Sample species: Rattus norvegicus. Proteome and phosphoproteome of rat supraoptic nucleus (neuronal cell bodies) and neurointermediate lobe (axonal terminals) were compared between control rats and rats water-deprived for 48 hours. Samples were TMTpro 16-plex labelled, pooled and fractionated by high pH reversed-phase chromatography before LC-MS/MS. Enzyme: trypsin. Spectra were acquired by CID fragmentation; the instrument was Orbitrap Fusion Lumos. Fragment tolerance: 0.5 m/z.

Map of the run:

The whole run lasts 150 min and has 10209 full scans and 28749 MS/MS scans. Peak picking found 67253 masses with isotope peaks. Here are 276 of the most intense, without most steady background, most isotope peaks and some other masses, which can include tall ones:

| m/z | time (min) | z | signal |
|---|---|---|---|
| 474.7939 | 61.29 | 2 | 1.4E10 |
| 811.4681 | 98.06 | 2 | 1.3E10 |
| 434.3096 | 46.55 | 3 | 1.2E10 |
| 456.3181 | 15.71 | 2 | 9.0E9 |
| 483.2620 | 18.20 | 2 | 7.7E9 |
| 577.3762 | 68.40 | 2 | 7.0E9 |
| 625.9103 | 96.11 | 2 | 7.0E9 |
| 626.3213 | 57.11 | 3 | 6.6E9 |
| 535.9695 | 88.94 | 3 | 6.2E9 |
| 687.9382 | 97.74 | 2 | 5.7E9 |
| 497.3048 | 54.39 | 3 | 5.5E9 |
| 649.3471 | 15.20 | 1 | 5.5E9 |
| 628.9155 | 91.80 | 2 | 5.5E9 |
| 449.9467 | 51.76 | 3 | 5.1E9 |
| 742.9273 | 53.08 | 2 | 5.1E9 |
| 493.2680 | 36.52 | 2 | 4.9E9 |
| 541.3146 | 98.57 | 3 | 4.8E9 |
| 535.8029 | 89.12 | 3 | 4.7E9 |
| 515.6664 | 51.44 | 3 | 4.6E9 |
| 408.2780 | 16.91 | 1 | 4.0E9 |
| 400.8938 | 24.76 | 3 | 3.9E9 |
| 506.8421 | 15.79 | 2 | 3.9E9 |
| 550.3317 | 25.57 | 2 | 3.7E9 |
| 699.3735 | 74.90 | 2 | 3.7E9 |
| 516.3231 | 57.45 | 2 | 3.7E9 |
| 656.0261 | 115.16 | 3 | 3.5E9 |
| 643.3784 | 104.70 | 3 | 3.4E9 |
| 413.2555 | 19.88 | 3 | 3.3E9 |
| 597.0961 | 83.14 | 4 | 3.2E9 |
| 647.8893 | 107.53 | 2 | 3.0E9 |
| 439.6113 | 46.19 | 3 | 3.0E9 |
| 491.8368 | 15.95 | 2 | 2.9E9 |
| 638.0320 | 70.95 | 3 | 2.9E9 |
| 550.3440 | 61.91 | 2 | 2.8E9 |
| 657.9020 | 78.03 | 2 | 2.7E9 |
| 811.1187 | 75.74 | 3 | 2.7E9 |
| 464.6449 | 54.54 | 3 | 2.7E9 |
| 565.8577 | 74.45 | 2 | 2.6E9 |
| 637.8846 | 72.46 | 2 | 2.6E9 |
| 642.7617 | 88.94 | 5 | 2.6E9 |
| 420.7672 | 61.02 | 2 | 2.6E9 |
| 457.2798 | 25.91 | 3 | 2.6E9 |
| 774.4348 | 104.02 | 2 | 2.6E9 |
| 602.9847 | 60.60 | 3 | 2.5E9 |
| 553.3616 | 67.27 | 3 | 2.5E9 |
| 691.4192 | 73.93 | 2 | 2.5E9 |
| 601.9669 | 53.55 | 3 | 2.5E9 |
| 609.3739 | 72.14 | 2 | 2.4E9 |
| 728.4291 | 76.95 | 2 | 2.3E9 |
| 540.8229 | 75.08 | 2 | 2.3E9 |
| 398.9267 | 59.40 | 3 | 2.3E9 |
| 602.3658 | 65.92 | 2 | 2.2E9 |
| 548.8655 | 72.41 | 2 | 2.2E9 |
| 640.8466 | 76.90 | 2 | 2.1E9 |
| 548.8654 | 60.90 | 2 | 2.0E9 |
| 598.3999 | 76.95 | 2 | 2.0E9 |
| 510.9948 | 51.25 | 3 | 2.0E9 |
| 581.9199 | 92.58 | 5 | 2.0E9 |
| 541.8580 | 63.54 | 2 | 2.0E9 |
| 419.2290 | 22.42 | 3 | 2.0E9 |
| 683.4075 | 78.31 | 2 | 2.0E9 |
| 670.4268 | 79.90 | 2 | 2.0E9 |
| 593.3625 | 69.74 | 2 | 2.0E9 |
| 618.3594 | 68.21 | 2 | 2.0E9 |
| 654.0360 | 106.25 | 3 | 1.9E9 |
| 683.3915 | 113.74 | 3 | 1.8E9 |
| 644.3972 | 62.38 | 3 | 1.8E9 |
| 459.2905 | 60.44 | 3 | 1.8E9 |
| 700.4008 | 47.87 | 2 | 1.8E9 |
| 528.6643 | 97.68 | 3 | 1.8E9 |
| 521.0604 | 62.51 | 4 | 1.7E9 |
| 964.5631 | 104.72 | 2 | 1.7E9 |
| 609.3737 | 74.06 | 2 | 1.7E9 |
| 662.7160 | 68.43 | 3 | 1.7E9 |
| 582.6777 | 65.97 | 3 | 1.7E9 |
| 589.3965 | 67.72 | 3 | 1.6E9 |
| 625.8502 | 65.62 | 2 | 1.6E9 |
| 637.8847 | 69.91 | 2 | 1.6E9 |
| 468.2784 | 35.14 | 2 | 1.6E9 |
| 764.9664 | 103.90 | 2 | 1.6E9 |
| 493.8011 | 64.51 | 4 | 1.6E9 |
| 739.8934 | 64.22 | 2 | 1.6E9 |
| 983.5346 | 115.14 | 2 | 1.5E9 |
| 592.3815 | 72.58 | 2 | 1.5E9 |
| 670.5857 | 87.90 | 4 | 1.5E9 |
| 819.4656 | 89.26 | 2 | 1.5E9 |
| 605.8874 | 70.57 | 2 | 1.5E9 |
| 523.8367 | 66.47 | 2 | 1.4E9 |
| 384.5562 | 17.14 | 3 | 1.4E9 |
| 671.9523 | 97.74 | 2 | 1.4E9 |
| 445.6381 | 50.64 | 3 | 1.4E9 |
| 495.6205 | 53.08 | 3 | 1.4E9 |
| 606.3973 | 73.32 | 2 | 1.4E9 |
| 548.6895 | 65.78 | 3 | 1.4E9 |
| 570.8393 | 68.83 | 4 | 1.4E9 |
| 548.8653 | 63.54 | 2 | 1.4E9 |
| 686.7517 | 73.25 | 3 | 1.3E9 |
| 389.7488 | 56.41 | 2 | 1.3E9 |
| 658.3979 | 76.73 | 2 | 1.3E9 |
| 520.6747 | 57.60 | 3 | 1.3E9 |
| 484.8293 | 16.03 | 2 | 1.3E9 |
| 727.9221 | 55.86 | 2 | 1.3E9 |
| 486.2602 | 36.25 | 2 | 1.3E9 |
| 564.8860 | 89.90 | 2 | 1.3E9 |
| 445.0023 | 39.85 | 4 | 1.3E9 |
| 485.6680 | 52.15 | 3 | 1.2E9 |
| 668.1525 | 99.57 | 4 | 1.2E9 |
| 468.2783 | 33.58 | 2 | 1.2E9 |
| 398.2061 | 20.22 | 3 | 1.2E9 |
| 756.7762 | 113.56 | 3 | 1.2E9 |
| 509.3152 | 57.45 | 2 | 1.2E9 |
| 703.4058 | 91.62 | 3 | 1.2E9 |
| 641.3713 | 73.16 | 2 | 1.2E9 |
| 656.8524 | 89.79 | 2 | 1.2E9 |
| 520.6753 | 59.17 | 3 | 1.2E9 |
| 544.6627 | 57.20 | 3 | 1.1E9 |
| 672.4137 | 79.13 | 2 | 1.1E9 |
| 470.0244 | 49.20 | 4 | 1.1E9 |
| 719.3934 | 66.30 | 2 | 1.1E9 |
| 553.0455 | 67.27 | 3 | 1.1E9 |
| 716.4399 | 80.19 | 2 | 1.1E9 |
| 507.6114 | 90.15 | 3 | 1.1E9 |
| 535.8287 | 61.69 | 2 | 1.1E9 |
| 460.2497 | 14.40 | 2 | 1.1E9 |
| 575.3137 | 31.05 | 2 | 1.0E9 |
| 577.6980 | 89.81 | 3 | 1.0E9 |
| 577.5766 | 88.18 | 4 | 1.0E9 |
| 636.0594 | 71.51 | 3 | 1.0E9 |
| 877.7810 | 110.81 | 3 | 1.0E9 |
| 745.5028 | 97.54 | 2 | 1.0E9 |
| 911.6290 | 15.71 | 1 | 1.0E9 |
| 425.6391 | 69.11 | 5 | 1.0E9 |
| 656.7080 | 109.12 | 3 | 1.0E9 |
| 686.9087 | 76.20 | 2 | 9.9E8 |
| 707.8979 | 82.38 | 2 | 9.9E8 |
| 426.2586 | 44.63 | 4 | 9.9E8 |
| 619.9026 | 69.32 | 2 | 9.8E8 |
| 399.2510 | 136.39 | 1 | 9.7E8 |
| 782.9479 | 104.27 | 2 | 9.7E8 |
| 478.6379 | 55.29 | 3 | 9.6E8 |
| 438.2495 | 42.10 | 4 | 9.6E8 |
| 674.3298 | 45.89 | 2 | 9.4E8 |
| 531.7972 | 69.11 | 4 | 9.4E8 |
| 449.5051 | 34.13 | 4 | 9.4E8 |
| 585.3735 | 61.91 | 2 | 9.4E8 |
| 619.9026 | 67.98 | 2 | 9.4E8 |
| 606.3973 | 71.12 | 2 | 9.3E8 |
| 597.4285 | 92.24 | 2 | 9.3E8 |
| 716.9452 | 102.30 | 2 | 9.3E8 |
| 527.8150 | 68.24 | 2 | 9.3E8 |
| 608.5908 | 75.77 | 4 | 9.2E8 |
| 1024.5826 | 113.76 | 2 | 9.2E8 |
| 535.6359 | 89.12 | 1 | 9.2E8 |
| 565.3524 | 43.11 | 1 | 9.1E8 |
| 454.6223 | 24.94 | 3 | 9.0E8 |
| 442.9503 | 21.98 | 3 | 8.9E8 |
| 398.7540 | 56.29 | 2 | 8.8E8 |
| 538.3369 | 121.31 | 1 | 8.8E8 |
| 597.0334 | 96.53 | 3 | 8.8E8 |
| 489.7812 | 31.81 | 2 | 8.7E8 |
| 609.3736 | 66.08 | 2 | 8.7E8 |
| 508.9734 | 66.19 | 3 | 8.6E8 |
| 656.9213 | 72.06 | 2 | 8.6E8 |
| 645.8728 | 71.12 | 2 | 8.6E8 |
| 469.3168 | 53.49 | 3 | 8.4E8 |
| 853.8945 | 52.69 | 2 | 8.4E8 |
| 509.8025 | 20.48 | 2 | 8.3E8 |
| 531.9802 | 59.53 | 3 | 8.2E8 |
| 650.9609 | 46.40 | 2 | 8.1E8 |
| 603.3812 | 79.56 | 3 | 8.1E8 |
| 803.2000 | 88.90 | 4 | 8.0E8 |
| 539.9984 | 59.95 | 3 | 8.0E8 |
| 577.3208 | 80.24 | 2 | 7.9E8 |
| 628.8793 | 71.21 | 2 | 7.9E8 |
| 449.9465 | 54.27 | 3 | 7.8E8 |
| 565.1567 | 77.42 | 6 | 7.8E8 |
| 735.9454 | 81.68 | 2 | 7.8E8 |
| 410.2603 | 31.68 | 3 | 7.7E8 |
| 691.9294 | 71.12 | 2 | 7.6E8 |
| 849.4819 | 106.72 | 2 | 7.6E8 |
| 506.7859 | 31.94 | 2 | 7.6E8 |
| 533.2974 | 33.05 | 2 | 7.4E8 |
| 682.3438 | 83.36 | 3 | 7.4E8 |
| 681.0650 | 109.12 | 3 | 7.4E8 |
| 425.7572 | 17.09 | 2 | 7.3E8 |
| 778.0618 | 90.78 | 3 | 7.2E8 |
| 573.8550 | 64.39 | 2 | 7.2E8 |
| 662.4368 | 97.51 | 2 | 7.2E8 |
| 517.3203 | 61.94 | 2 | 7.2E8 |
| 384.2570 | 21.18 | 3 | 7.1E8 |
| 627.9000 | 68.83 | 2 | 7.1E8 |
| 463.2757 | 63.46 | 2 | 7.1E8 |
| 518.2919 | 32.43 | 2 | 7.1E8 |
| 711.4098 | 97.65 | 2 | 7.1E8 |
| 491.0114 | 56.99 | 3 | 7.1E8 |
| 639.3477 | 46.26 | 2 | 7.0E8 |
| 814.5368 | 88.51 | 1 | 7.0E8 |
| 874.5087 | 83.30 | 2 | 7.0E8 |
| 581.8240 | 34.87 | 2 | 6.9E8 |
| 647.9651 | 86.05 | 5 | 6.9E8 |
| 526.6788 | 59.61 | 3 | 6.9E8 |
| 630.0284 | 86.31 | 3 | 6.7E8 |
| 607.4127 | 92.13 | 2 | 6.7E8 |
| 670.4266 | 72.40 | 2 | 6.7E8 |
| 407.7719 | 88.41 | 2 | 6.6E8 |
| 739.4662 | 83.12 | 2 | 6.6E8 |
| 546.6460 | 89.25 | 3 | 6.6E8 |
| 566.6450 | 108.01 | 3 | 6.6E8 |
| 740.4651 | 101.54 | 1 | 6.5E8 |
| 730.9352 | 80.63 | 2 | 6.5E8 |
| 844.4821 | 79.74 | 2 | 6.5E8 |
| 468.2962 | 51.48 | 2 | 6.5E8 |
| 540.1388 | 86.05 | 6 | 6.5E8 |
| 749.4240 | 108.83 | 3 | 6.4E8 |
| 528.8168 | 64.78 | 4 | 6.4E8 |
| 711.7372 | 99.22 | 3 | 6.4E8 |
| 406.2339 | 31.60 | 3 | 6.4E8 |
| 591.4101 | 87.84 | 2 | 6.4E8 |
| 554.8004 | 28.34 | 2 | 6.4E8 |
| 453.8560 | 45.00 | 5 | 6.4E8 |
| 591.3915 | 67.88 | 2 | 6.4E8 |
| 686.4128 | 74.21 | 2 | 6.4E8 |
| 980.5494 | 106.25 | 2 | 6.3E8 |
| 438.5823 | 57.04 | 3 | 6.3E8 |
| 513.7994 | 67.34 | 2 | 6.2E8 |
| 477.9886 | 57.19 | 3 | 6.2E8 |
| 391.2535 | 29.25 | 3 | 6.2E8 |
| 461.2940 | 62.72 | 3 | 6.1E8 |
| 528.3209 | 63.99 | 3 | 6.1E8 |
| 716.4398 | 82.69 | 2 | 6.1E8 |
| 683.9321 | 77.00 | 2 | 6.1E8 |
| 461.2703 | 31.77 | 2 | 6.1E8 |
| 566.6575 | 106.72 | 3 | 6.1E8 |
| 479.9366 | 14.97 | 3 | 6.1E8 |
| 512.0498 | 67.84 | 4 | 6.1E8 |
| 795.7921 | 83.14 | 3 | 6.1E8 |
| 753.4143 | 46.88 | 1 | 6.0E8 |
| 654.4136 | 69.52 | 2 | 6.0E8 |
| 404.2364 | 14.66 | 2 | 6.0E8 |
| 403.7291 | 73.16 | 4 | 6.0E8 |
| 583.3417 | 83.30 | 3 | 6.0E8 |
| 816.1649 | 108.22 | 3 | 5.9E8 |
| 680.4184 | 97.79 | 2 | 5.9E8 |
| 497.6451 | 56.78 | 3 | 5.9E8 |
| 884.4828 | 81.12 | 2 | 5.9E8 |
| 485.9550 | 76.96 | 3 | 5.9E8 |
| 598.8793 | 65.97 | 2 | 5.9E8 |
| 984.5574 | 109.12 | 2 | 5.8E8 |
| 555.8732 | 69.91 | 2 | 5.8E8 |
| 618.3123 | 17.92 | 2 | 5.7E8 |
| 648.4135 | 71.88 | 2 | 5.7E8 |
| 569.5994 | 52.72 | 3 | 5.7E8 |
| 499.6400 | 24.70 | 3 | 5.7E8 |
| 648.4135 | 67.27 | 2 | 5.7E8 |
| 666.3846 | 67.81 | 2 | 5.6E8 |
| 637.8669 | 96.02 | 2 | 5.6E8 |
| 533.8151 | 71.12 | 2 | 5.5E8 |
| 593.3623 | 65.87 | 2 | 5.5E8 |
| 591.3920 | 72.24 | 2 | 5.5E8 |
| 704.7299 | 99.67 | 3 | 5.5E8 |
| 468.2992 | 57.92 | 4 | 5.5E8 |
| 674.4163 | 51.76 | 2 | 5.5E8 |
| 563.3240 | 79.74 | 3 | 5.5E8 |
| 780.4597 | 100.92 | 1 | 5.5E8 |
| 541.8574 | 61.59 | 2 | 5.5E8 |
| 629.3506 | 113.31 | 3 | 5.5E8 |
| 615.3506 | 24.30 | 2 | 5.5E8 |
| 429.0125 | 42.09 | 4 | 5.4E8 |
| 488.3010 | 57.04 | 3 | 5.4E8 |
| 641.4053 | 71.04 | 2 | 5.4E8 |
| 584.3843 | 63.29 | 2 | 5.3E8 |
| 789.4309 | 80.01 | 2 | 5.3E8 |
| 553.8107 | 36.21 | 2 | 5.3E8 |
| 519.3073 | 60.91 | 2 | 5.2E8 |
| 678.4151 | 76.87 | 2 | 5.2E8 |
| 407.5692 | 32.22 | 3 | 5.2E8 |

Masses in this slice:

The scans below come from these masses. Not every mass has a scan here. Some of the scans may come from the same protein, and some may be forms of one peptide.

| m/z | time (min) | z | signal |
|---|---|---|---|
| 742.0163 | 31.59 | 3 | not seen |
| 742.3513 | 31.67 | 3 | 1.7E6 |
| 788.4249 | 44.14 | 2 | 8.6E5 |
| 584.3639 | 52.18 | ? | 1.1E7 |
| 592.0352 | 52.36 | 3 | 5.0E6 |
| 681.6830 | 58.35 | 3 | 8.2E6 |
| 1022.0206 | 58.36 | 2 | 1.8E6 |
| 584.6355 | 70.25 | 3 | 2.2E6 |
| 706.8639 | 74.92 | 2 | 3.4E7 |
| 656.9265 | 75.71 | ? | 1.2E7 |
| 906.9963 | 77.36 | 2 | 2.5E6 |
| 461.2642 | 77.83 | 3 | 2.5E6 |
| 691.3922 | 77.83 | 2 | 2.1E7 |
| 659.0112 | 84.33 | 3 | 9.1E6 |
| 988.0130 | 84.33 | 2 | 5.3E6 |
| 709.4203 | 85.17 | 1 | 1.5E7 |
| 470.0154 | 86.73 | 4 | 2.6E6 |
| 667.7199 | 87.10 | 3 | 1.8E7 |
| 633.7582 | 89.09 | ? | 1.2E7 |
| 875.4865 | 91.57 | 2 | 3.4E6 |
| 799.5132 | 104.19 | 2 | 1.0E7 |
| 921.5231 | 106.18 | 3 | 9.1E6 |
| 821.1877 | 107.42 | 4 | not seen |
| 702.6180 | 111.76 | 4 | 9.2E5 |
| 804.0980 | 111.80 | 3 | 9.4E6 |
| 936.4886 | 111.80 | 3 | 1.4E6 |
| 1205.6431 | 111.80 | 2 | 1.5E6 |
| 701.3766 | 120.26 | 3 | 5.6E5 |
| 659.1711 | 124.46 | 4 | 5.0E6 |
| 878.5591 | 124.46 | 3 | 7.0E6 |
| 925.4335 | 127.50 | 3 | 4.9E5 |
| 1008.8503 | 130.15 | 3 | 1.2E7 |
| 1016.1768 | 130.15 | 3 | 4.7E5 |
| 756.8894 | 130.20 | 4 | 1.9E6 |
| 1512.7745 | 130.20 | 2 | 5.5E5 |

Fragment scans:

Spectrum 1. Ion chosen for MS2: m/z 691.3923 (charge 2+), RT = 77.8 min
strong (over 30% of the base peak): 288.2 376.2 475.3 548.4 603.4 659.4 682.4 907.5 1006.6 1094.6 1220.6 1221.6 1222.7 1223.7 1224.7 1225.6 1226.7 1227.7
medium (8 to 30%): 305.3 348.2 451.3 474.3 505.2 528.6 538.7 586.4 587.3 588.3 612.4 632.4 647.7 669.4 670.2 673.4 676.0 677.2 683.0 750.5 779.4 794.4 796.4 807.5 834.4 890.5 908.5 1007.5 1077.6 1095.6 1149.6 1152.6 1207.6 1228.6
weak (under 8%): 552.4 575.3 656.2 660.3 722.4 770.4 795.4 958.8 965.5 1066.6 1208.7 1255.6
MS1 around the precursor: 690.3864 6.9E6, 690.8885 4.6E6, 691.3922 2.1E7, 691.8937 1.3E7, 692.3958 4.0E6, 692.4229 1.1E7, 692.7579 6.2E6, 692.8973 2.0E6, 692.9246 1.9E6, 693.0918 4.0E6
Ions assigned: 1094.6: b8 | 288.2: y2 | 1006.6: y9 | 376.2: b1 | 907.5: y8 | 682.4: precursor-H2O++ | 603.4: b3 | 475.3: b2 | 750.5: b4 | 779.4: y7 | 1207.6: b9 | 632.4: y6 | 474.3: y4 | 1095.6: b8 isotope | 586.4: b3-NH3 | 1077.6: b8-NH3 | 348.2: a1 | 890.5: b6-H2O or y8-NH3 | 1007.5: y9 isotope | 807.5: b5 | 1066.6: a8 | 1208.7: b9 isotope | 965.5: b7 | 575.3: y5 | 722.4: a4
Candidate peptides:
1. [TMTpro]-AVQFGTGELR, very high
From: KIF-binding protein (Kifbp, Q4G074)

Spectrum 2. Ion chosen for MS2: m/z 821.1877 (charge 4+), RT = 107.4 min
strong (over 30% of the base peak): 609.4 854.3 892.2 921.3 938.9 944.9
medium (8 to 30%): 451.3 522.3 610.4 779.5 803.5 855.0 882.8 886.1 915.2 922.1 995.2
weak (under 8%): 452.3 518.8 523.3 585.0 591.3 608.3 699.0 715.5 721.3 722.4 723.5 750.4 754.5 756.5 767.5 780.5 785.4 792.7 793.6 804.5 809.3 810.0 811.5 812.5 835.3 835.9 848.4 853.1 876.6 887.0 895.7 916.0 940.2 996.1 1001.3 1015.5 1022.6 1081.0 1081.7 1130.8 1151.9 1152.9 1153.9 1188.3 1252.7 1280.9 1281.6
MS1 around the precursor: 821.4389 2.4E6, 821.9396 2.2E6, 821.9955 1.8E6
Ions assigned: 892.2: b23+++ | 921.3: b14++ or b24+++ | 609.4: y3 | 854.3: b22+++ | 944.9: b25+++ | 451.3: y1 | 522.3: y2 | 803.5: b12-H2O++ | 610.4: y3 isotope | 995.2: b15++ | 886.1: b13++ | 779.5: y5 | 812.5: b12++ | 523.3: y2 isotope | 780.5: y5 isotope | 452.3: y1 isotope | 591.3: y3-H2O | 1022.6: y8
Candidate peptides:
1. [TMTpro]-HLVGGERDPMNLFAFGDVDGAGISAK[TMTpro], very high
From: NHL repeat containing 2 (Nhlrc2, A0ABK0M4I3)

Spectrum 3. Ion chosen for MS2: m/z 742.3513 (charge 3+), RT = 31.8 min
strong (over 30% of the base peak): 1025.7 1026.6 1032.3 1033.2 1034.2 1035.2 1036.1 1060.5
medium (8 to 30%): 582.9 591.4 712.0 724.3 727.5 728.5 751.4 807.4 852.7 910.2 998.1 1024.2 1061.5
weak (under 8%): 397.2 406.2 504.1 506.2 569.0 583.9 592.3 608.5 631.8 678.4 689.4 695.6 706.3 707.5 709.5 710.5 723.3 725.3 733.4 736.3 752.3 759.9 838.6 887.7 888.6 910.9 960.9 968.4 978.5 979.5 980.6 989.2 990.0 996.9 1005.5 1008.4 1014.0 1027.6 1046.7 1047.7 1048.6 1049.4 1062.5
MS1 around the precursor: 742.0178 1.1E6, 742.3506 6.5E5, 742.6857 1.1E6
Ions assigned: 1025.7: b16++ | 1060.5: y10 | 582.9: b7++ | 1061.5: y10 isotope | 728.5: y13-H2O++ | 852.7: b13++ | 751.4: b4 | 591.4: b3 | 910.2: y16++ | 807.4: y7 | 709.5: b10++ | 706.3: y6 | 406.2: b1 | 752.3: b4 isotope | 733.4: b4-H2O | 1008.4: b6 | 707.5: y6 isotope | 759.9: b11++ | 592.3: b3 isotope
Candidate peptides:
1. [TMTpro]-TGQC[Carbamidomethyl]PC[Carbamidomethyl]RPGVTGQAC[Carbamidomethyl]DR as its M+1 isotope, very high
From: Laminin subunit gamma 3 (Lamc3, A0ABK0LIN4)

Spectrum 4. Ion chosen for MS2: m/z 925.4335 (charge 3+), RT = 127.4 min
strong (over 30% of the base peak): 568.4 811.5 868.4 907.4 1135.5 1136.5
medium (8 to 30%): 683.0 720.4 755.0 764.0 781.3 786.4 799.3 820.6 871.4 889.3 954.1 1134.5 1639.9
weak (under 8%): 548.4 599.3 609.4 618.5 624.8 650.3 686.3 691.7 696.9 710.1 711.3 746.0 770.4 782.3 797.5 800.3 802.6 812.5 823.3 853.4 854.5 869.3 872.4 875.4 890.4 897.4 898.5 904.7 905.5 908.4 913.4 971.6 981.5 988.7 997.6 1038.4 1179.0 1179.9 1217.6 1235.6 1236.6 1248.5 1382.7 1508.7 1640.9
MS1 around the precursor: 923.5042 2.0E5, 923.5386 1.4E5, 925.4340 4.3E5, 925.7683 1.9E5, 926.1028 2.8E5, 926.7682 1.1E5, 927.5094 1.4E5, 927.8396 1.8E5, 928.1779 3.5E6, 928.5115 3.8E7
Ions assigned: 1135.5: y10 | 811.5: b12-H2O++ | 568.4: y10++ | 1136.5: y10 isotope | 868.4: y7 | 755.0: b11-H2O++ | 799.3: b4 | 720.4: b10++ | 1639.9: b12 | 781.3: y6 | 954.1: b15++ | 764.0: b11++ | 1134.5: b7 | 820.6: b12++ | 869.3: y7 isotope | 650.3: y5 | 1235.6: b8 | 1508.7: b11-H2O | 1248.5: y11 | 800.3: b4 isotope | 782.3: y6 isotope | 599.3: b2 | 981.5: y8 | 1382.7: b9 | 624.8: y11++ | 971.6: b6 | 1038.4: y9 | 997.6: b16++ | 1217.6: b8-H2O | 770.4: y14++ | 686.3: b3 | 696.9: y13++ | 1236.6: b8 isotope
Candidate peptides:
1. [TMTpro]-MYSIN[Deamidated]GYTFGSLPGLSMC[Carbamidomethyl]AEDR, moderate
From: Ceruloplasmin (Cp, A0A8I6A708), if the peptide is right

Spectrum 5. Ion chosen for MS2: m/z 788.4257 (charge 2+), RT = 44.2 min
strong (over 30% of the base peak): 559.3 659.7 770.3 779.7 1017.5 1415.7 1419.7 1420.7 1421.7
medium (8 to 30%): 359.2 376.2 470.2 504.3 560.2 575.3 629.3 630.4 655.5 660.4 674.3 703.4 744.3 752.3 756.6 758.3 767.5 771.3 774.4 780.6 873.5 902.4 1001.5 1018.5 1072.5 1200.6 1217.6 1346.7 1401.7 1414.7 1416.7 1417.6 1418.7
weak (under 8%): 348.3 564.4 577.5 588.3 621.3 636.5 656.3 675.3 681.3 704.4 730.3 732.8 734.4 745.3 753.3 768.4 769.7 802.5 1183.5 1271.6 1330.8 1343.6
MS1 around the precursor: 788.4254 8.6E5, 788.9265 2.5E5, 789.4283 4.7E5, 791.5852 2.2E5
Ions assigned: 559.3: y5 | 1017.5: b7 | 779.7: precursor-H2O++ | 1072.5: y10 | 1200.6: y11 | 703.4: b4 | 376.2: b1 | 1217.6: b9 | 873.5: y8 | 504.3: b2 | 575.3: b3 | 560.2: y5 isotope | 774.4: b5 | 1001.5: y9 | 359.2: y3 | 1018.5: b7 isotope | 470.2: y4-H2O | 674.3: y6 | 1401.7: b11 | 756.6: b5-H2O | 902.4: b6 | 802.5: y7 | 1183.5: y11-NH3 | 348.3: a1 | 1330.8: b10 | 704.4: b4 isotope | 675.3: y6 isotope
Candidate peptides:
1. [TMTpro]-AQAQAQDAELAR, very high
From: Nedd4 binding protein 3 (N4bp3, Q3LUD3)

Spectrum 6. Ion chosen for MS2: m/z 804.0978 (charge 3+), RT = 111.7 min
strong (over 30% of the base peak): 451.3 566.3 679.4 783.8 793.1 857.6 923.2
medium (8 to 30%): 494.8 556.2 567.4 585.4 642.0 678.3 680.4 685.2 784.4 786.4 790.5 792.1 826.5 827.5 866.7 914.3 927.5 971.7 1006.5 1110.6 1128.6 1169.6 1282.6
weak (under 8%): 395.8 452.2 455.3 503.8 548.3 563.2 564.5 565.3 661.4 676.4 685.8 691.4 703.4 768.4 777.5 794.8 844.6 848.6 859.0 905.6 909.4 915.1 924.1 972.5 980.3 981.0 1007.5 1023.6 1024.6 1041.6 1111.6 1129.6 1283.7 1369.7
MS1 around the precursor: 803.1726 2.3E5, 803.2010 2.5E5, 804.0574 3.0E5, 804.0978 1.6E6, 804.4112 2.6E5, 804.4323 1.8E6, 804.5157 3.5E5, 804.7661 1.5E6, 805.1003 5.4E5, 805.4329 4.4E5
Ions assigned: 857.6: b13-H2O++ | 793.1: b12++ | 566.3: y2 | 679.4: y3 | 783.8: b12-H2O++ | 923.2: b14++ | 451.3: y1 | 826.5: y4 | 642.0: b9++ | 585.4: b8++ | 1282.6: b9 | 1006.5: b7 | 971.7: b15-H2O++ | 680.4: y3 isotope | 866.7: b13++ | 790.5: b5 | 1128.6: y7 | 685.2: b10++ | 1169.6: b8 | 567.4: y2 isotope | 927.5: y5 | 827.5: y4 isotope | 1110.6: y7-H2O | 1283.7: b9 isotope | 661.4: y3-H2O | 676.4: b10-H2O++ | 1041.6: y6 | 1024.6: y6-NH3 | 1007.5: b7 isotope | 548.3: y2-H2O | 691.4: b4 | 1023.6: y6-H2O | 563.2: b3 | 1129.6: y7 isotope | 1369.7: b10 | 909.4: y5-H2O | 452.2: y1 isotope
Candidate peptides:
1. [TMTpro]-SGNQVSEYISNTFLDK[TMTpro], very high
From: 3',5'-cyclic-AMP phosphodiesterase 4D (Pde4d, P14270) (or a close relative)

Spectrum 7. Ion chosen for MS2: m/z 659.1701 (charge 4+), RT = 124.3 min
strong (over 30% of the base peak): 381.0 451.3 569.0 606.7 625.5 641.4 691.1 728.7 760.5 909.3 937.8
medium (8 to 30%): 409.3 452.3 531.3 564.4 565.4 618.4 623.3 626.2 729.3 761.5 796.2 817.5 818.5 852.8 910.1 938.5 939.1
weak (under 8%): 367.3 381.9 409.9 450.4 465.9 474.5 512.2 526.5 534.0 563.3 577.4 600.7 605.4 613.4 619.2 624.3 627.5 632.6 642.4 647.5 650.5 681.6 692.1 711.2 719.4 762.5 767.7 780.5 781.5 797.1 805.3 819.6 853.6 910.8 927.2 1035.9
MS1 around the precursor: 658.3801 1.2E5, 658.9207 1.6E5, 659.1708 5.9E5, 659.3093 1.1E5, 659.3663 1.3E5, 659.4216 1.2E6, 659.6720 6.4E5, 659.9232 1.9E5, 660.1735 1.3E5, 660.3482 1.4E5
Ions assigned: 937.8: b12++ | 381.0: y4++ | 909.3: b11++ | 451.3: y1 | 760.5: y4 | 564.4: y2 | 817.5: y5 | 852.8: b10++ | 761.5: y4 isotope | 796.2: b9++ | 452.3: y1 isotope | 409.3: y5++ | 618.4: b6++ | 565.4: y2 isotope | 818.5: y5 isotope | 767.7: b8++ | 1035.9: b14++
Candidate peptides:
1. [TMTpro]-TIDK[TMTpro]PAWLGLLGPVIK[TMTpro], very high
From: Ceruloplasmin (Cp, A0A8I6A708)

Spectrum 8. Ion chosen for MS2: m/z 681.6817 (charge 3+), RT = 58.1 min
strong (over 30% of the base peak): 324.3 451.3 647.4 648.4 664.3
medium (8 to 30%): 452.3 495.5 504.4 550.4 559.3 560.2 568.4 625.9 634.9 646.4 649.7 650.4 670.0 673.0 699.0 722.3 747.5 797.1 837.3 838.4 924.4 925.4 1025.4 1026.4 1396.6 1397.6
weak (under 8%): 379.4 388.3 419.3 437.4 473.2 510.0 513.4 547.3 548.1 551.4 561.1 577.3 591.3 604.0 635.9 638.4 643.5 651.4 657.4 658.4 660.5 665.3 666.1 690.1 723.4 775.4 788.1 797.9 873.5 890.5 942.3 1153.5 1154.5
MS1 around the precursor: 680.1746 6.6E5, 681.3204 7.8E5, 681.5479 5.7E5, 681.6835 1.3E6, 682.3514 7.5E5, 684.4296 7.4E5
Ions assigned: 647.4: y3 | 648.4: y3 isotope | 451.3: y1 | 324.3: y3++ | 504.4: b7-H2O++ | 634.9: b9++ | 837.3: b5 | 797.1: b12++ | 924.4: b6 | 722.3: b4 | 699.0: b10++ | 1025.4: b7 | 452.3: y1 isotope | 838.4: b5 isotope | 550.4: y2 | 1396.6: b10 | 925.4: b6 isotope | 560.2: y7++ | 625.9: b9-H2O++ | 747.5: b11++ | 1026.4: b7 isotope | 568.4: b8-H2O++ | 890.5: y5 | 388.3: y4++ | 1153.5: b8 | 577.3: b8++ | 723.4: b4 isotope | 873.5: y5-NH3 | 591.3: b3 | 775.4: y4 | 510.0: y6++ | 1154.5: b8 isotope | 513.4: b7++ | 604.0: y8++
Candidate peptides:
1. [TMTpro]-GNDMDSTQDQPVK[TMTpro], very high
From: Glycylpeptide N-tetradecanoyltransferase 1 (Nmt1, Q8K1Q0)

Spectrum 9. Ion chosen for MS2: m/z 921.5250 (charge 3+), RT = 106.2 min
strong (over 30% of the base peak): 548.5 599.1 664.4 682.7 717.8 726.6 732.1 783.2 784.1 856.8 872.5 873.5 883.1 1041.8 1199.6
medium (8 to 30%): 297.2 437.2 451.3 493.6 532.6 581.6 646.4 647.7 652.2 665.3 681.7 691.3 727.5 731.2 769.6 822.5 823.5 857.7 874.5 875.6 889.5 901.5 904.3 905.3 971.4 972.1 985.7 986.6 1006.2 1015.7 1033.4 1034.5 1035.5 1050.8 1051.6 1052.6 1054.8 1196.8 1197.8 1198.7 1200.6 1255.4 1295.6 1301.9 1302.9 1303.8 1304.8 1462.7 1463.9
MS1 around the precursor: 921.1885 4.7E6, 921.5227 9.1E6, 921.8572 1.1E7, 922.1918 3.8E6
Ions assigned: 783.2: b9++ | 599.1: b5++ | 664.4: y6 | 726.6: b8++ | 856.8: b10++ | 971.4: b12++ | 822.5: y8 | 1196.8: b5 | 985.7: b3 | 889.5: y17++ | 646.4: y6-H2O | 493.6: b3++
Candidate peptides:
1. [TMTpro]-K[TMTpro]FTPNPSAIFQTSAPQALHV, very high
From: MAP6 domain containing 1 (Map6d1, A0ABK0L8G5)

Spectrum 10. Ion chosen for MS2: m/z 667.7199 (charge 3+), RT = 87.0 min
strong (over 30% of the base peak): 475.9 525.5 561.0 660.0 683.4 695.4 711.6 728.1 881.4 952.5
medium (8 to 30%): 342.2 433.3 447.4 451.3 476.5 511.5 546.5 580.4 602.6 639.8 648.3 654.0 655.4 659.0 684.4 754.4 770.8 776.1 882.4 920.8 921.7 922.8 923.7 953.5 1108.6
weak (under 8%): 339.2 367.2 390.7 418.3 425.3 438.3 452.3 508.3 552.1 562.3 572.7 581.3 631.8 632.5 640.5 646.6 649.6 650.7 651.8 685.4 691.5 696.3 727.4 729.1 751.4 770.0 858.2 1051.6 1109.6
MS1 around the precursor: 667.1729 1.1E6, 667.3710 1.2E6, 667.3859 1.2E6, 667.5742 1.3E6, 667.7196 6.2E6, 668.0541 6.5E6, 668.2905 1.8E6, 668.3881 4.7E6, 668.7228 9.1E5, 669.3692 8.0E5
Ions assigned: 561.0: b8++ | 525.5: b7++ | 881.4: y4 | 683.4: b3 | 711.6: b10++ | 695.4: y3 | 952.5: y5 | 660.0: y9++ | 475.9: b6++ | 580.4: y2 | 447.4: b5++ | 776.1: b11++ | 451.3: y1 | 654.0: b9++ | 882.4: y4 isotope | 546.5: b2 or y7-NH3++ | 1108.6: y7 | 342.2: b3++ | 433.3: y1-H2O | 953.5: y5 isotope | 655.4: a3 | 684.4: b3 isotope | 696.3: y3 isotope | 562.3: y2-H2O | 1109.6: y7 isotope | 581.3: y2 isotope | 418.3: b1 | 1051.6: y6 | 452.3: y1 isotope
Candidate peptides:
1. [TMTpro]-LQHPLGVAWDEK[TMTpro], very high
From: NHL repeat containing 2 (Nhlrc2, A0ABK0M4I3)

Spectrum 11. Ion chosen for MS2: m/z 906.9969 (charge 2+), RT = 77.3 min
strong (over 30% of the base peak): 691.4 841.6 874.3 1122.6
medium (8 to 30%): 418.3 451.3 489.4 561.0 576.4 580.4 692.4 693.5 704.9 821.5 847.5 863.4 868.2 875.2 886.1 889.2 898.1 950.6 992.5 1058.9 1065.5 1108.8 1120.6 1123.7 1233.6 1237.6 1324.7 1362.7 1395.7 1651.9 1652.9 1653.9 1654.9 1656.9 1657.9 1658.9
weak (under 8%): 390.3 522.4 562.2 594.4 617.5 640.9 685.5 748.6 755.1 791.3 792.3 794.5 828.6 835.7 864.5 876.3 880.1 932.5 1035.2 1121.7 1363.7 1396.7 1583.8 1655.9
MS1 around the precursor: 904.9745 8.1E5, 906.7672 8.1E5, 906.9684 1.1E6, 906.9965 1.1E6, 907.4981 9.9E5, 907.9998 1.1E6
Ions assigned: 1122.6: y7 | 691.4: b4 | 1395.7: y10 | 950.6: y5 | 863.4: b6 | 451.3: y1 | 418.3: b1 | 898.1: precursor-H2O++ | 1362.7: b10 | 1237.6: y8 | 1324.7: y9 | 489.4: b2 | 1123.7: y7 isotope | 693.5: y3 | 1065.5: y6 | 576.4: b3 | 580.4: y2 | 992.5: b7 | 1120.6: b8 | 1233.6: b9 | 821.5: y4 | 692.4: b4 isotope | 390.3: a1 | 1121.7: b8 isotope | 1396.7: y10 isotope | 932.5: y5-H2O | 1363.7: b10 isotope | 748.6: b5 | 864.5: b6 isotope
Candidate peptides:
1. [TMTpro]-IASN[Deamidated]GDEQLEK[TMTpro], very high
From: RAB GTPase activating protein 1-like (Rabgap1l, A0A8I6AXS5)

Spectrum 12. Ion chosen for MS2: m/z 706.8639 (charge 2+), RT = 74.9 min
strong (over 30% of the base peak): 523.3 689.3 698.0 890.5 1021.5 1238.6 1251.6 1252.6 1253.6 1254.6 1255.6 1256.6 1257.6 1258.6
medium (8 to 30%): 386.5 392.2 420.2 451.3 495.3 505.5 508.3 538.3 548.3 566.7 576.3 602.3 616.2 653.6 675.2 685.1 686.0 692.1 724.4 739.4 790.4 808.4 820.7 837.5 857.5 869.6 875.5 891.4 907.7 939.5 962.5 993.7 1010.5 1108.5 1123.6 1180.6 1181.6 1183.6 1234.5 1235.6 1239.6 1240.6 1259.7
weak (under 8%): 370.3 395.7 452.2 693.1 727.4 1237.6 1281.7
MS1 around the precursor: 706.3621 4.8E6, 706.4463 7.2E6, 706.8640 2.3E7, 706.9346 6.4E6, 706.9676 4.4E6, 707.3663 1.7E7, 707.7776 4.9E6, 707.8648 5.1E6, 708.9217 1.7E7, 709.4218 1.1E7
Ions assigned: 1238.6: b9 | 890.5: y8 | 698.0: precursor-H2O++ | 523.3: b2 | 1021.5: y9 | 392.2: b1 | 1239.6: b9 isotope | 1010.5: b7 | 939.5: b6 | 808.4: b5 | 602.3: b3-H2O | 891.4: y8 isotope | 1123.6: b8 | 495.3: a2 | 790.4: b5-H2O
Candidate peptides:
1. [TMTpro]-SMPTSMALDR, very high
From: Phosphoglucomutase-like protein 5 (Pgm5, D3ZVR9)

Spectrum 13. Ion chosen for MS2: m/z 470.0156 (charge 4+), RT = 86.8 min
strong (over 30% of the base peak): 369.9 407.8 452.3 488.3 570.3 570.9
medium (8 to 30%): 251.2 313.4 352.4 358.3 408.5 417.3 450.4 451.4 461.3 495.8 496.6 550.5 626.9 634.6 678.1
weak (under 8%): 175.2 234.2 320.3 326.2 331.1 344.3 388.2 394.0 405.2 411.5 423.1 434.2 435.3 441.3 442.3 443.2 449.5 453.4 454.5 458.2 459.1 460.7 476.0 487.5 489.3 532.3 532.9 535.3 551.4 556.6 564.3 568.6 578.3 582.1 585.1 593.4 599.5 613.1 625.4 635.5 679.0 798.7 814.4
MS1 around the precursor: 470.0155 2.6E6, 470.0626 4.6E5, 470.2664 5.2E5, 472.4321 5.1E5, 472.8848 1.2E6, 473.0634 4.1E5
Ions assigned: 369.9: y6++ | 570.3: b7++ | 407.8: b4++ | 488.3: y4 | 358.3: b3++ | 313.4: y5++ | 626.9: b8++ | 550.5: a2 | 417.3: y3 | 489.3: y4 isotope | 578.3: b2 | 532.3: y9++ | 625.4: y5 | 175.2: y1 | 814.4: b4
Candidate peptides:
1. [TMTpro]-C[Carbamidomethyl]IHVLPDLHALER, very high
From: NHL repeat containing 2 (Nhlrc2, A0ABK0M4I3)

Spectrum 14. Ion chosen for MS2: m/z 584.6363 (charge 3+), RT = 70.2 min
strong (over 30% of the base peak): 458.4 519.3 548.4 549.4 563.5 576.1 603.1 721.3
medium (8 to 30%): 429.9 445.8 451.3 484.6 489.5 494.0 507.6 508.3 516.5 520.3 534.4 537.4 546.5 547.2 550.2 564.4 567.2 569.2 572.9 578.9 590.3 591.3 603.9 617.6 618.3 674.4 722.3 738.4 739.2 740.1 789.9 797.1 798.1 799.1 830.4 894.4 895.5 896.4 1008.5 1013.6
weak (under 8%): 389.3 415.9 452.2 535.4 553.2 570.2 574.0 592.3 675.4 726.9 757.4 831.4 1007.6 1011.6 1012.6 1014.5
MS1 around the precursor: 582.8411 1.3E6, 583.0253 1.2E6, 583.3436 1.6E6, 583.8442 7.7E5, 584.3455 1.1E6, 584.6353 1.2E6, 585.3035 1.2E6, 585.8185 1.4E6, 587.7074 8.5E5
Ions assigned: 721.3: b4 | 458.4: b6++ | 519.3: b2 | 516.5: y9++ | 429.9: b5++ | 578.9: precursor-H2O+++ | 894.4: y8 | 617.6: y11++ | 722.3: b4 isotope | 591.3: y5 | 738.4: y6 | 520.3: b2 isotope | 534.4: y4 | 590.3: b3 | 592.3: y5 isotope
Candidate peptides:
1. [TMTpro]-VDAMHGVM[Oxidation]GPYVR, very high
From: Phosphoglucomutase-like protein 5 (Pgm5, D3ZVR9)

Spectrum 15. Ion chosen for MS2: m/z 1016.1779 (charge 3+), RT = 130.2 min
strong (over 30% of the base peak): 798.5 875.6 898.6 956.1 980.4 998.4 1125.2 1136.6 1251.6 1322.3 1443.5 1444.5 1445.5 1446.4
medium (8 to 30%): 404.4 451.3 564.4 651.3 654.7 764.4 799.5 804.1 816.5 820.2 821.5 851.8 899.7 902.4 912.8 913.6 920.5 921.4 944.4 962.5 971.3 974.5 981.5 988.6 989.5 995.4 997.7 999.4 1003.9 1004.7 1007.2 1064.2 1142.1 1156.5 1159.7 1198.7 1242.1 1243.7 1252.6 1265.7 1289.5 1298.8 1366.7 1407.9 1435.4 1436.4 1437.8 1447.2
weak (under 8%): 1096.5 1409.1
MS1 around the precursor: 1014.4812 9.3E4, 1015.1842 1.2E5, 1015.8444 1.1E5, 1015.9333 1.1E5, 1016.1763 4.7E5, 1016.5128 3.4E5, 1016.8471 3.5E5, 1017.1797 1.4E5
Ions assigned: nothing assigned
Candidate peptides: unidentified

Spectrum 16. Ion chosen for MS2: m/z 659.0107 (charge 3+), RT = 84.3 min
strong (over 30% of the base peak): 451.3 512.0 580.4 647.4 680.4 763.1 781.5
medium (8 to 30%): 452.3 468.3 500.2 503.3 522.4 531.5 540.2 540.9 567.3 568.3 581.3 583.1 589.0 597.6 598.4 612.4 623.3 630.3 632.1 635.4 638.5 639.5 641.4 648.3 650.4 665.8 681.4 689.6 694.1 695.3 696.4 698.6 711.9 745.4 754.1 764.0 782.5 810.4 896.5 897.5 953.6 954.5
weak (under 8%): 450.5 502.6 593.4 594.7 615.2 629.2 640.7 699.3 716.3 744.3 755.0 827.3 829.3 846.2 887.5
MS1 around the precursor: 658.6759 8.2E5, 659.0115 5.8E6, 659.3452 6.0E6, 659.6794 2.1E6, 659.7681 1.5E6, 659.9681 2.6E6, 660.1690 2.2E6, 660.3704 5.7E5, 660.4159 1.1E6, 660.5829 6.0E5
Ions assigned: 451.3: y1 | 680.4: b3 | 580.4: y2 | 512.0: y6++ | 763.1: b11++ | 781.5: b4 | 452.3: y1 isotope | 896.5: b5 | 681.4: b3 isotope | 695.3: y3 | 567.3: b2 | 953.6: b6 | 581.3: y2 isotope | 698.6: b10++ | 540.2: y7++ | 468.3: b1 | 696.4: y3 isotope | 568.3: b2 isotope | 810.4: y4
Candidate peptides:
1. [TMTpro]-YVLTDGPDDDEK[TMTpro], very high
From: Tubulin-specific chaperone E (Tbce, Q5FVQ9)

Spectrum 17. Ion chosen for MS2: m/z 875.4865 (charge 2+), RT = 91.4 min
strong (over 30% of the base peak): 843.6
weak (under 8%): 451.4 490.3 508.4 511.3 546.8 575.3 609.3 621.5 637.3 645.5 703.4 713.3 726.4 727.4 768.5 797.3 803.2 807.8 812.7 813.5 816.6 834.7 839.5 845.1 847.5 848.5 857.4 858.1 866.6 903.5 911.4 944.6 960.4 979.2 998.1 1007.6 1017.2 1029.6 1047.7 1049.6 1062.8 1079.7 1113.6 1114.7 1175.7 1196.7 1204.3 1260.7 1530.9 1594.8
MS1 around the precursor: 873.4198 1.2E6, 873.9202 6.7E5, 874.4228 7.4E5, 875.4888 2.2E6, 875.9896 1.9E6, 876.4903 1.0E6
Ions assigned: 637.3: b3 | 1113.6: y10 | 1175.7: b8 | 490.3: b2 | 847.5: b5 | 575.3: y5 | 1047.7: b7 | 1114.7: y10 isotope | 848.5: b5 isotope
Candidate peptides:
1. [TMTpro]-GQFPLSIQPM[Oxidation]GVR, very high
From: Ceruloplasmin (Cp, A0A8I6A708)

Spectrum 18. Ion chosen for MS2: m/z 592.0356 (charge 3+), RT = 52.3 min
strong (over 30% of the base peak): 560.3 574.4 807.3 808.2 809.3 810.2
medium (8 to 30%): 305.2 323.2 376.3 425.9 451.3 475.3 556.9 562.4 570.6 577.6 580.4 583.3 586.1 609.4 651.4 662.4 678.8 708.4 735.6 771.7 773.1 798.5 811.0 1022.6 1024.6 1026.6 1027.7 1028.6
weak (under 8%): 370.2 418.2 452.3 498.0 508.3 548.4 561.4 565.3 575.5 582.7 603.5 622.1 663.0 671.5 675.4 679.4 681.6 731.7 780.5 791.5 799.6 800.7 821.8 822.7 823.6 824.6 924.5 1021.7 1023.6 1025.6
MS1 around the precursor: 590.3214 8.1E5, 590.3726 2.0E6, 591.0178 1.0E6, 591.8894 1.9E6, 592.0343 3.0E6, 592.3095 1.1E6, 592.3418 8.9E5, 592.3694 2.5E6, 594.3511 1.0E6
Ions assigned: 562.4: b5++ or y2-H2O | 451.3: y1 | 662.4: b7++ | 651.4: y3 | 678.8: y7++ | 586.1: precursor-H2O+++ | 580.4: y2 | 425.9: b2++ or y5-NH3++ | 498.0: b4++ | 418.2: b1 | 822.7: a2 | 924.5: y6 | 452.3: y1 isotope | 780.5: y4
Candidate peptides:
1. [TMTpro]-LK[TMTpro]GSEAEK[TMTpro], high
From: Golgin B1 (Golgb1, G3V6A8)

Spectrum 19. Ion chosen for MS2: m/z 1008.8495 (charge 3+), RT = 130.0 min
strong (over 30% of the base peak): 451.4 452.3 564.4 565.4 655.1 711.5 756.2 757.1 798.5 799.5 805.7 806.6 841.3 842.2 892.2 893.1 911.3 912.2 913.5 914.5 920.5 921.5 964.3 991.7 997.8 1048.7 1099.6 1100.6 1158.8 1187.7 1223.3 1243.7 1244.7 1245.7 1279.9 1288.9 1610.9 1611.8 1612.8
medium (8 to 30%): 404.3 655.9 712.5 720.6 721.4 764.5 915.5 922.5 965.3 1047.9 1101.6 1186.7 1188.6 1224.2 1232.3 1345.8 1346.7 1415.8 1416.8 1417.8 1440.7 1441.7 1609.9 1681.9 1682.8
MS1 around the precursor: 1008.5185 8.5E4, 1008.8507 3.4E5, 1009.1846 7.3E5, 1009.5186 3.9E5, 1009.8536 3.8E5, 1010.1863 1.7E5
Ions assigned: 451.4: y1 | 564.4: y2 | 756.2: b12++ | 805.7: b13++ | 913.5: y5 | 920.5: b6 | 565.4: y2 isotope | 841.3: b14++ | 798.5: y4 | 711.5: y3 | 1243.7: y8 | 1099.6: y6 | 1187.7: y20++ | 720.6: b11++ | 1186.7: y7 | 404.3: b1 | 712.5: y3 isotope | 764.5: b4 | 1415.8: y10 | 1609.9: b13
Candidate peptides:
1. [TMTpro]-VSC[Carbamidomethyl]LGVTDDGMAVATGSWDSFLK[TMTpro], very high
From: Guanine nucleotide-binding protein G(I)/G(S)/G(T) subunit beta-1 (Gnb1, P54311) (or a close relative)

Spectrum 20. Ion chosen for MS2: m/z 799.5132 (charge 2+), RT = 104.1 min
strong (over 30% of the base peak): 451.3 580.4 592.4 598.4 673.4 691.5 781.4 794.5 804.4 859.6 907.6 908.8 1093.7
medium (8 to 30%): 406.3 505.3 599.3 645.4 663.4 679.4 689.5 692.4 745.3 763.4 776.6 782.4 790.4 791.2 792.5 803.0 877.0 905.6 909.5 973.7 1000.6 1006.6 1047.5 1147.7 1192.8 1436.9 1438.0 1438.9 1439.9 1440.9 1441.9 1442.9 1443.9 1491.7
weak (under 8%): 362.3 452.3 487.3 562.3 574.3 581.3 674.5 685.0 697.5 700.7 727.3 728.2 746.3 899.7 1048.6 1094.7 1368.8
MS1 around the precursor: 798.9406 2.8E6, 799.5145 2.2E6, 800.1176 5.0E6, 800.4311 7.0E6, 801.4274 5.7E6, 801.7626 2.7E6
Ions assigned: 691.5: b4 | 451.3: y1 | 598.4: y2 | 907.6: y5 | 673.4: b4-H2O | 580.4: y2-H2O | 794.5: y4 | 592.4: b3 | 1093.7: y7 | 804.4: b5 | 790.4: precursor-H2O++ | 505.3: b2 | 406.3: b1 | 1000.6: b7 | 679.4: y3-H2O | 1192.8: y8 | 1147.7: b8 | 663.4: a4 | 1006.6: y6 | 599.3: y2 isotope | 692.4: b4 isotope | 674.5: b4-H2O isotope | 574.3: b3-H2O | 697.5: y3 | 1094.7: y7 isotope | 487.3: b2-H2O | 452.3: y1 isotope
Candidate peptides:
1. [TMTpro]-TVSVLPVFK[TMTpro], very high
From: NHL repeat containing 2 (Nhlrc2, A0ABK0M4I3)

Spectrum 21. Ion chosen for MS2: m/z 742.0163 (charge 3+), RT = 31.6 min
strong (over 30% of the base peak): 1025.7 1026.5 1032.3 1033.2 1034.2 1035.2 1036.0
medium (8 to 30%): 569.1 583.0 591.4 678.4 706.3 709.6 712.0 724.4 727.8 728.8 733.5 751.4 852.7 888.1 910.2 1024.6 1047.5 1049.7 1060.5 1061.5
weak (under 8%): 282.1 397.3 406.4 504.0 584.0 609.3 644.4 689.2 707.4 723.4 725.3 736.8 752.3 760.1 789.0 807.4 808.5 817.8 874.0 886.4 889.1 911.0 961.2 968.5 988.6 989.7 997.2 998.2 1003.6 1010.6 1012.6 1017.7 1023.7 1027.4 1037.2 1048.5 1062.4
Ions assigned: 1025.7: b16++ | 1060.5: y10 | 583.0: b7++ | 1061.5: y10 isotope | 751.4: b4 | 852.7: b13++ | 591.4: b3 | 706.3: y6 | 888.1: b14++ | 709.6: b10++ | 910.2: y16++ | 807.4: y7 | 760.1: b11++ | 752.3: b4 isotope | 808.5: y7 isotope | 707.4: y6 isotope
Candidate peptides:
1. [TMTpro]-TGQC[Carbamidomethyl]PC[Carbamidomethyl]RPGVTGQAC[Carbamidomethyl]DR, very high
From: Laminin subunit gamma 3 (Lamc3, A0ABK0LIN4)

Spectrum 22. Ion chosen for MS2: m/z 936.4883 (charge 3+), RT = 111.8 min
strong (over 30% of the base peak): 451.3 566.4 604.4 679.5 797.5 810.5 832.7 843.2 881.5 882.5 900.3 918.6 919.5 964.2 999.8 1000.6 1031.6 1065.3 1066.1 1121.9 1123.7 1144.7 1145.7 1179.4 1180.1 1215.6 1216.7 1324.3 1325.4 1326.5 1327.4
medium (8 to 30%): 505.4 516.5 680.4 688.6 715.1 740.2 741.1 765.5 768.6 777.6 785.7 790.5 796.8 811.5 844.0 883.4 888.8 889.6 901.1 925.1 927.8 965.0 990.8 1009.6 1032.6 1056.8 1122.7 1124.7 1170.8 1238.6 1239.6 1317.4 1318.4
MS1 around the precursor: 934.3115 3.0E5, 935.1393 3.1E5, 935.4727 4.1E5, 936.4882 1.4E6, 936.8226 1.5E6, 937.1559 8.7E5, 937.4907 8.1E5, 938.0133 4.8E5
Ions assigned: 1179.4: b18++ | 451.3: y1 | 999.8: b15++ | 843.2: b12++ | 964.2: b14++ | 900.3: b13++ | 918.6: b5 | 881.5: y5 | 1065.3: b16++ | 810.5: y4 | 679.5: y3 | 1144.7: b7 | 566.4: y2 | 604.4: b3 | 1121.9: b17++ | 832.7: y12++ | 1031.6: b6 | 1216.7: y18++ | 1215.6: b8 | 919.5: b5 isotope | 1123.7: y7 | 1145.7: b7 isotope | 882.5: y5 isotope | 1032.6: b6 isotope | 811.5: y4 isotope | 688.6: y9++ | 785.7: b11++ | 516.5: b6++ | 1124.7: y7 isotope | 1238.6: y8 | 790.5: b4 | 1239.6: y8 isotope | 505.4: b2 | 1009.6: y6 | 680.4: y3 isotope | 768.6: y10++ or y17+++ | 796.8: y11++
Candidate peptides:
1. [TMTpro]-AEVWQLLAGC[Carbamidomethyl]HDNQAMLDK[TMTpro], very high
From: RAB GTPase activating protein 1-like (Rabgap1l, A0A8I6AXS5)

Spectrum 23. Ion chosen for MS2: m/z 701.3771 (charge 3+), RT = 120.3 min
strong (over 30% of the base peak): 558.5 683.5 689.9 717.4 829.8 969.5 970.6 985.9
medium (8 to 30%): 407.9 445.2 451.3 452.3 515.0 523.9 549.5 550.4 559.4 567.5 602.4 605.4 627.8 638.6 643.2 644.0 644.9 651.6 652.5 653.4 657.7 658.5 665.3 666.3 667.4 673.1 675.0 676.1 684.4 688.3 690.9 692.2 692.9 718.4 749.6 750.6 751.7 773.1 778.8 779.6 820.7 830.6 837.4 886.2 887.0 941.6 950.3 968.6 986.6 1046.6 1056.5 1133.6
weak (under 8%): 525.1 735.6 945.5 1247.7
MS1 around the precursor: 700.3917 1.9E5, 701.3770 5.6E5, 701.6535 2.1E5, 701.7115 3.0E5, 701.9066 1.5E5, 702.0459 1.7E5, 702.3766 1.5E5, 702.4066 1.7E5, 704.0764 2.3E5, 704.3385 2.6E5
Ions assigned: 558.5: y5 | 717.4: b4 | 985.9: b17++ | 829.8: b14++ | 969.5: y10 | 886.2: b15++ | 773.1: b13++ | 559.4: y5 isotope | 445.2: y4 | 602.4: b3 | 718.4: b4 isotope | 1056.5: y11 | 820.7: b14-H2O++ | 1133.6: b8 | 1046.6: b7 | 950.3: b16++ | 945.5: b6
Candidate peptides:
1. [TMTpro]-SPLDPMTSPGSGLILQAN, high
From: 3',5'-cyclic-AMP phosphodiesterase 4D (Pde4d, P14270)

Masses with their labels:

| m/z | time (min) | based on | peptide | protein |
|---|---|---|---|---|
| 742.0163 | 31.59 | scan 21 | [TMTpro]-TGQC[Carbamidomethyl]PC[Carbamidomethyl]RPGVTGQAC[Carbamidomethyl]DR | Lamc3 |
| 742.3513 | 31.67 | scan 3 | [TMTpro]-TGQC[Carbamidomethyl]PC[Carbamidomethyl]RPGVTGQAC[Carbamidomethyl]DR as its M+1 isotope | Lamc3 |
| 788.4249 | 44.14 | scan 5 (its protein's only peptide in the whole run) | [TMTpro]-AQAQAQDAELAR | N4bp3 (rests on one peptide) |
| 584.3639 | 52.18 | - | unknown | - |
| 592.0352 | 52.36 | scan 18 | [TMTpro]-LK[TMTpro]GSEAEK[TMTpro] | Golgb1 |
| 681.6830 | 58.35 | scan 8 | [TMTpro]-GNDMDSTQDQPVK[TMTpro] | Nmt1 |
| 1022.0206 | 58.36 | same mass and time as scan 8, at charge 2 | [TMTpro]-GNDMDSTQDQPVK[TMTpro] | Nmt1 |
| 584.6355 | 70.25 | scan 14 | [TMTpro]-VDAMHGVM[Oxidation]GPYVR | Pgm5 |
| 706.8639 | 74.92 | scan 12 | [TMTpro]-SMPTSMALDR | Pgm5 |
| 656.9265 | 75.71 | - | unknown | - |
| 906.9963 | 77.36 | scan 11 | [TMTpro]-IASN[Deamidated]GDEQLEK[TMTpro] | Rabgap1l |
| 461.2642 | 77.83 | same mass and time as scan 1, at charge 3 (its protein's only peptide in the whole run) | [TMTpro]-AVQFGTGELR | Kifbp (rests on one peptide) |
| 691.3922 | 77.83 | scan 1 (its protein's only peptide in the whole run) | [TMTpro]-AVQFGTGELR | Kifbp (rests on one peptide) |
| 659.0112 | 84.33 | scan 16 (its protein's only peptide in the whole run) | [TMTpro]-YVLTDGPDDDEK[TMTpro] | Tbce (rests on one peptide) |
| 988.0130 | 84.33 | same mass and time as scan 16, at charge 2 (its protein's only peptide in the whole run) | [TMTpro]-YVLTDGPDDDEK[TMTpro] | Tbce (rests on one peptide) |
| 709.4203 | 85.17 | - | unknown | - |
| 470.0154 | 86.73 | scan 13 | [TMTpro]-C[Carbamidomethyl]IHVLPDLHALER | Nhlrc2 |
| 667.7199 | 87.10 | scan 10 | [TMTpro]-LQHPLGVAWDEK[TMTpro] | Nhlrc2 |
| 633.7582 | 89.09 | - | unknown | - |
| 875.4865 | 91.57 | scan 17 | [TMTpro]-GQFPLSIQPM[Oxidation]GVR | Ceruloplasmin (A0A8I6A708) |
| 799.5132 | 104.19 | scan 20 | [TMTpro]-TVSVLPVFK[TMTpro] | Nhlrc2 |
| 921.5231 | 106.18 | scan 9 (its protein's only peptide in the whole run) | [TMTpro]-K[TMTpro]FTPNPSAIFQTSAPQALHV | Map6d1 (rests on one peptide) |
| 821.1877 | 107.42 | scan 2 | [TMTpro]-HLVGGERDPMNLFAFGDVDGAGISAK[TMTpro] | Nhlrc2 |
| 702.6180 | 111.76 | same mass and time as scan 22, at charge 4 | [TMTpro]-AEVWQLLAGC[Carbamidomethyl]HDNQAMLDK[TMTpro] | Rabgap1l |
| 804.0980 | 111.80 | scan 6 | [TMTpro]-SGNQVSEYISNTFLDK[TMTpro] | Pde4d (or a close relative) |
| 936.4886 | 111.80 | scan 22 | [TMTpro]-AEVWQLLAGC[Carbamidomethyl]HDNQAMLDK[TMTpro] | Rabgap1l |
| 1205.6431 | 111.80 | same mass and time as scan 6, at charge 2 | [TMTpro]-SGNQVSEYISNTFLDK[TMTpro] | Pde4d (or a close relative) |
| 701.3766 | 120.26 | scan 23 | [TMTpro]-SPLDPMTSPGSGLILQAN | Pde4d |
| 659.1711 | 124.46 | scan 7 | [TMTpro]-TIDK[TMTpro]PAWLGLLGPVIK[TMTpro] | Ceruloplasmin (A0A8I6A708) |
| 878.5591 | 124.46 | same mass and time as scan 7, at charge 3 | [TMTpro]-TIDK[TMTpro]PAWLGLLGPVIK[TMTpro] | Ceruloplasmin (A0A8I6A708) |
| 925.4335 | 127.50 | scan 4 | [TMTpro]-MYSIN[Deamidated]GYTFGSLPGLSMC[Carbamidomethyl]AEDR (uncertain) | Ceruloplasmin (A0A8I6A708), if the peptide is right |
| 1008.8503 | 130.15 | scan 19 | [TMTpro]-VSC[Carbamidomethyl]LGVTDDGMAVATGSWDSFLK[TMTpro] | Gnb1 (or a close relative) |
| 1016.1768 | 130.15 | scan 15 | unknown | - |
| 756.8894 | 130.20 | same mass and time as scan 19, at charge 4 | [TMTpro]-VSC[Carbamidomethyl]LGVTDDGMAVATGSWDSFLK[TMTpro] | Gnb1 (or a close relative) |
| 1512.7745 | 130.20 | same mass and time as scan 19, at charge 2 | [TMTpro]-VSC[Carbamidomethyl]LGVTDDGMAVATGSWDSFLK[TMTpro] | Gnb1 (or a close relative) |

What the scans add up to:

- Scans 2, 10, 13 and 20: 4 peptides of NHL repeat containing 2 (Nhlrc2, A0ABK0M4I3). These scans cover residues 93-105, 448-485 and 564-572 of its 752 residues.
- Scans 6 and 23: 2 peptides of 3',5'-cyclic-AMP phosphodiesterase 4D (Pde4d, P14270). These scans cover residues 159-176 and 320-335 of its 803 residues. 1 of the peptides could also come from a close relative.
- Scans 7 and 17: 2 peptides of Ceruloplasmin (Cp, A0A8I6A708). These scans cover residues 83-98 and 468-480 of its 1084 residues. Scan 4 may belong here too.
- Scans 11 and 22: 2 peptides of RAB GTPase activating protein 1-like (Rabgap1l, A0A8I6AXS5). These scans cover residues 47-57 and 545-563 of its 1051 residues.
- Scans 12 and 14: 2 peptides of Phosphoglucomutase-like protein 5 (Pgm5, D3ZVR9). These scans cover residues 227-239 and 339-348 of its 567 residues.